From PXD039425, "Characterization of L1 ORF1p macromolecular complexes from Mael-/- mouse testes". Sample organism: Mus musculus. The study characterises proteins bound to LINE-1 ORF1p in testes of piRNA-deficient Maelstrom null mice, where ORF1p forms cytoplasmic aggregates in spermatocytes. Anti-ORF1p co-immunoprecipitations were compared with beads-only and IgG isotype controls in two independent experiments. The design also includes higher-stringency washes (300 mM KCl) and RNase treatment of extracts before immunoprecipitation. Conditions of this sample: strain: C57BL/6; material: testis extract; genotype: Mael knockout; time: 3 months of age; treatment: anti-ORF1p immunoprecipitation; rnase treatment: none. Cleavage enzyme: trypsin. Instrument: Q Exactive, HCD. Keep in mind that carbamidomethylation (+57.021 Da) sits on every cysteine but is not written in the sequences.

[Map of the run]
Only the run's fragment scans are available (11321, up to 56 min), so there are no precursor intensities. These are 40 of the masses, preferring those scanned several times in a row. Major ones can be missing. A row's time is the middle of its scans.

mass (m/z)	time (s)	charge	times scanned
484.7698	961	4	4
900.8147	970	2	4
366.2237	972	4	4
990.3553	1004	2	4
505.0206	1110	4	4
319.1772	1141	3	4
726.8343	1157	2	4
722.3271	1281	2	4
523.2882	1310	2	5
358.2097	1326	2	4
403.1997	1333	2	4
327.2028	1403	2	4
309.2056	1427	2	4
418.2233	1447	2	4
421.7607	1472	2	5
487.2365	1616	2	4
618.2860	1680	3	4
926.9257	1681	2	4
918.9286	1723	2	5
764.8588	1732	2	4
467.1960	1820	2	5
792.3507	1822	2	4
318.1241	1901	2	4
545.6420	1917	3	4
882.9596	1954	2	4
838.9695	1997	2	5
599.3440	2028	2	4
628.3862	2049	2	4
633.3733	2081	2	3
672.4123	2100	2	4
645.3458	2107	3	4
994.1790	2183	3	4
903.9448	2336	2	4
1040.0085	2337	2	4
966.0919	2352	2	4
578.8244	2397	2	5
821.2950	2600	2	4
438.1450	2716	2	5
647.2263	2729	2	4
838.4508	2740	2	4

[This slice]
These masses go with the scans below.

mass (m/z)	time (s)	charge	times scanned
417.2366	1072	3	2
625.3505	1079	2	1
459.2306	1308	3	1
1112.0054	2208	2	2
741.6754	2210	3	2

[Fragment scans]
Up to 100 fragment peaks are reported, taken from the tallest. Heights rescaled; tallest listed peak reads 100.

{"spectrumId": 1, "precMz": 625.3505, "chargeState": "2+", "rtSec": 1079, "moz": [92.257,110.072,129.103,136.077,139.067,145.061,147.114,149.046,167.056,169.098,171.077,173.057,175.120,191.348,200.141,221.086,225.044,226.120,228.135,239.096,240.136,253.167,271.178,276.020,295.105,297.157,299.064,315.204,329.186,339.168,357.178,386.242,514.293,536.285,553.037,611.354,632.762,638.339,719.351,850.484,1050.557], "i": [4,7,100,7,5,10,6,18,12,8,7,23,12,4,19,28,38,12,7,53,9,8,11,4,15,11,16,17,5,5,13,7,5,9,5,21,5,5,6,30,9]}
Peptide call: AKAEPAAPQAPAK
Confidence in the match: near certain, 99%
Annotated peaks: 129.103 [y1-18] | 850.484 [y9] | 611.354 [y6] | 200.141 [b2] | 315.204 [y3] | 271.178 [b3] | 297.157 [int. APQ] | 1050.557 [y11] | 240.136 [int. PAA] | 536.285 [int. PAAPQA] | 253.167 [b3-18] | 386.242 [y4] | 147.114 [y1] | 329.186 [int. KAE]

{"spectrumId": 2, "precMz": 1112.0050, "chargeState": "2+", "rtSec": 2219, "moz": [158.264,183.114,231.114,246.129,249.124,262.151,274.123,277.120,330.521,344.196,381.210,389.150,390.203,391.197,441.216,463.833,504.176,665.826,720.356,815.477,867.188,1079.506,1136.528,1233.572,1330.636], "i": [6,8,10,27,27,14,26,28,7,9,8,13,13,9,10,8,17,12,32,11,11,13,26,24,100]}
Peptide call: EFLCLDDPPGPFDSLEESR
Confidence in the match: near certain, 99%
Annotated peaks: 1330.636 [y12] | 720.356 [y6] | 277.120 [b2] | 246.129 [int. LC-28] | 249.124 [a2] | 1136.528 [y10] | 274.123 [int. LC] | 1233.572 [y11] | 504.176 [int. CLDD] | 262.151 [y2] | 389.150 [int. CLD] | 390.203 [b3] | 1079.506 [y9] | 665.826 [y12^2] | 391.197 [y3]

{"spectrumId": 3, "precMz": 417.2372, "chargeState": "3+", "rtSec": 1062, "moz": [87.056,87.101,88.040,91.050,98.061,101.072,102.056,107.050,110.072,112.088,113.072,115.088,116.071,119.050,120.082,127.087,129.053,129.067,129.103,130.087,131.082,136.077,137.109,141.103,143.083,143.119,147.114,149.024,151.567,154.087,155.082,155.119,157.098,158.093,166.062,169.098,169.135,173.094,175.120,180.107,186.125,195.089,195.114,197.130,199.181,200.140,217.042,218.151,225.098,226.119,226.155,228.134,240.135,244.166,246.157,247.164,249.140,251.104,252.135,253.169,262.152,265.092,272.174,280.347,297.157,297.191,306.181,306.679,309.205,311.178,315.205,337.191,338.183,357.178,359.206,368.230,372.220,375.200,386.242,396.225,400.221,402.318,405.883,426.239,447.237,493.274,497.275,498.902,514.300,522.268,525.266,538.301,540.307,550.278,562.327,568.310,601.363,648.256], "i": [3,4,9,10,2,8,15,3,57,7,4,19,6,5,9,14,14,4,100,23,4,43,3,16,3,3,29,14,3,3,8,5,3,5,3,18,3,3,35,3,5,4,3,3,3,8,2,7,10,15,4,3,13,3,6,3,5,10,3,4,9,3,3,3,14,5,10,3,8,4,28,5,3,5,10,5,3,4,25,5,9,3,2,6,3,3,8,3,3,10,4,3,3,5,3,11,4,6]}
Same neutral mass as scan 1, in a different charge state and at about the same time. Recurring here: scan 1's b2, y1, y3 and y4.
Peptide call: AKAEPAAPQAPAK
Confidence in the match: near certain, 99%
Annotated peaks: 129.103 [y1-18] | 147.114 [y1] | 315.205 [y3] | 386.242 [y4] | 130.087 [y1-17] | 102.056 [imm. E] | 297.157 [int. APQ] | 127.087 [b3-18^2] | 240.135 [b5-18^2] | 568.310 [b6] | 306.181 [y6^2] | 400.221 [b4] | 200.140 [b2] | 101.072 [imm. Q] | 497.275 [b5] | 218.151 [y2] | 426.239 [int. KAEP] | 249.140 [b5^2] | 368.230 [y4-18] | 297.191 [y3-18] | 337.191 [int. PAAP] | 253.169 [b3-18] | 514.300 [y5]

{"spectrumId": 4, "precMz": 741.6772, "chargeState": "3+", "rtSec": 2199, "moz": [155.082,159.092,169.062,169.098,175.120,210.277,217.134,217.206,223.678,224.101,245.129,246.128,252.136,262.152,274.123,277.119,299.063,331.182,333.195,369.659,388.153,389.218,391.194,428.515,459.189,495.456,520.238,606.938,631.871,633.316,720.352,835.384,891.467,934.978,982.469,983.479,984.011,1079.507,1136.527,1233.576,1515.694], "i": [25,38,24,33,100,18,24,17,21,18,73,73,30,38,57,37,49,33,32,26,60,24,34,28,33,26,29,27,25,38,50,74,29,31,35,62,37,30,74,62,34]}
Same neutral mass as scan 2, in a different charge state and at about the same time. The peaks in common include scan 2's b2, y2, y3, y6, y9, y10 and y11.
Peptide call: EFLCLDDPPGPFDSLEESR
Confidence in the match: very likely, 90%
Annotated peaks: 175.120 [y1] | 1136.527 [y10] | 835.384 [y7] | 245.129 [y2-17] | 1233.576 [y11] | 720.352 [y6] | 633.316 [y5] | 262.152 [y2] | 277.119 [b2] | 391.194 [y3] | 252.136 [int. PPG] | 1079.507 [y9] | 520.238 [y4]

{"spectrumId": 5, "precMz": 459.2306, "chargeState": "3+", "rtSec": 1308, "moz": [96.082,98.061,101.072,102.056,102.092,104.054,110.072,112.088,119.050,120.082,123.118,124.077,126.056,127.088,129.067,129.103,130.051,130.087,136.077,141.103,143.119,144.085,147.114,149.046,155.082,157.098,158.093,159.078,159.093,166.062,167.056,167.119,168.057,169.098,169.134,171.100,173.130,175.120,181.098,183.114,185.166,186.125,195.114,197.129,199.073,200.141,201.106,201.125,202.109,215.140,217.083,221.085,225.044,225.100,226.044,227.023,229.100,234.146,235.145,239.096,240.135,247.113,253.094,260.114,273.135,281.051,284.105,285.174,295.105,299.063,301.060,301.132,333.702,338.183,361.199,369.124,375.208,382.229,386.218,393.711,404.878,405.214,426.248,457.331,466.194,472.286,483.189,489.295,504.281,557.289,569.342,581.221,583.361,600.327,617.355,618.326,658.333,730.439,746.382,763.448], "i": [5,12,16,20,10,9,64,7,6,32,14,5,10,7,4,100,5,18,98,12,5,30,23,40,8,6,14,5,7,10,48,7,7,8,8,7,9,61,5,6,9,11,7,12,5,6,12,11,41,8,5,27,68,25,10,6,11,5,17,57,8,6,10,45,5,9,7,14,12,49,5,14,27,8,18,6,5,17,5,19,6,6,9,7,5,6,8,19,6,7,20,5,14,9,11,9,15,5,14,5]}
Peptide call: YHDTELQKWR
Confidence in the match: near certain, 99%
Annotated peaks: 136.077 [imm. Y] | 110.072 [imm. H] | 175.120 [y1] | 102.056 [imm. E] | 489.295 [y3] | 361.199 [y2] | 101.072 [imm. Q] | 158.093 [y1-17] | 301.132 [b2] | 617.355 [y4] | 600.327 [y4-17] | 483.189 [int. HDTE] | 159.093 [imm. W] | 112.088 [imm. R-17] | 405.214 [y9^3 iso1] | 404.878 [y9^3] | 730.439 [y5] | 273.135 [a2]

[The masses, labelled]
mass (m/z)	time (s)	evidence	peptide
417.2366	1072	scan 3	AKAEPAAPQAPAK
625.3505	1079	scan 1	AKAEPAAPQAPAK
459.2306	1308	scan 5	YHDTELQKWR
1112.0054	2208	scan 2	EFLCLDDPPGPFDSLEESR
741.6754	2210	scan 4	EFLCLDDPPGPFDSLEESR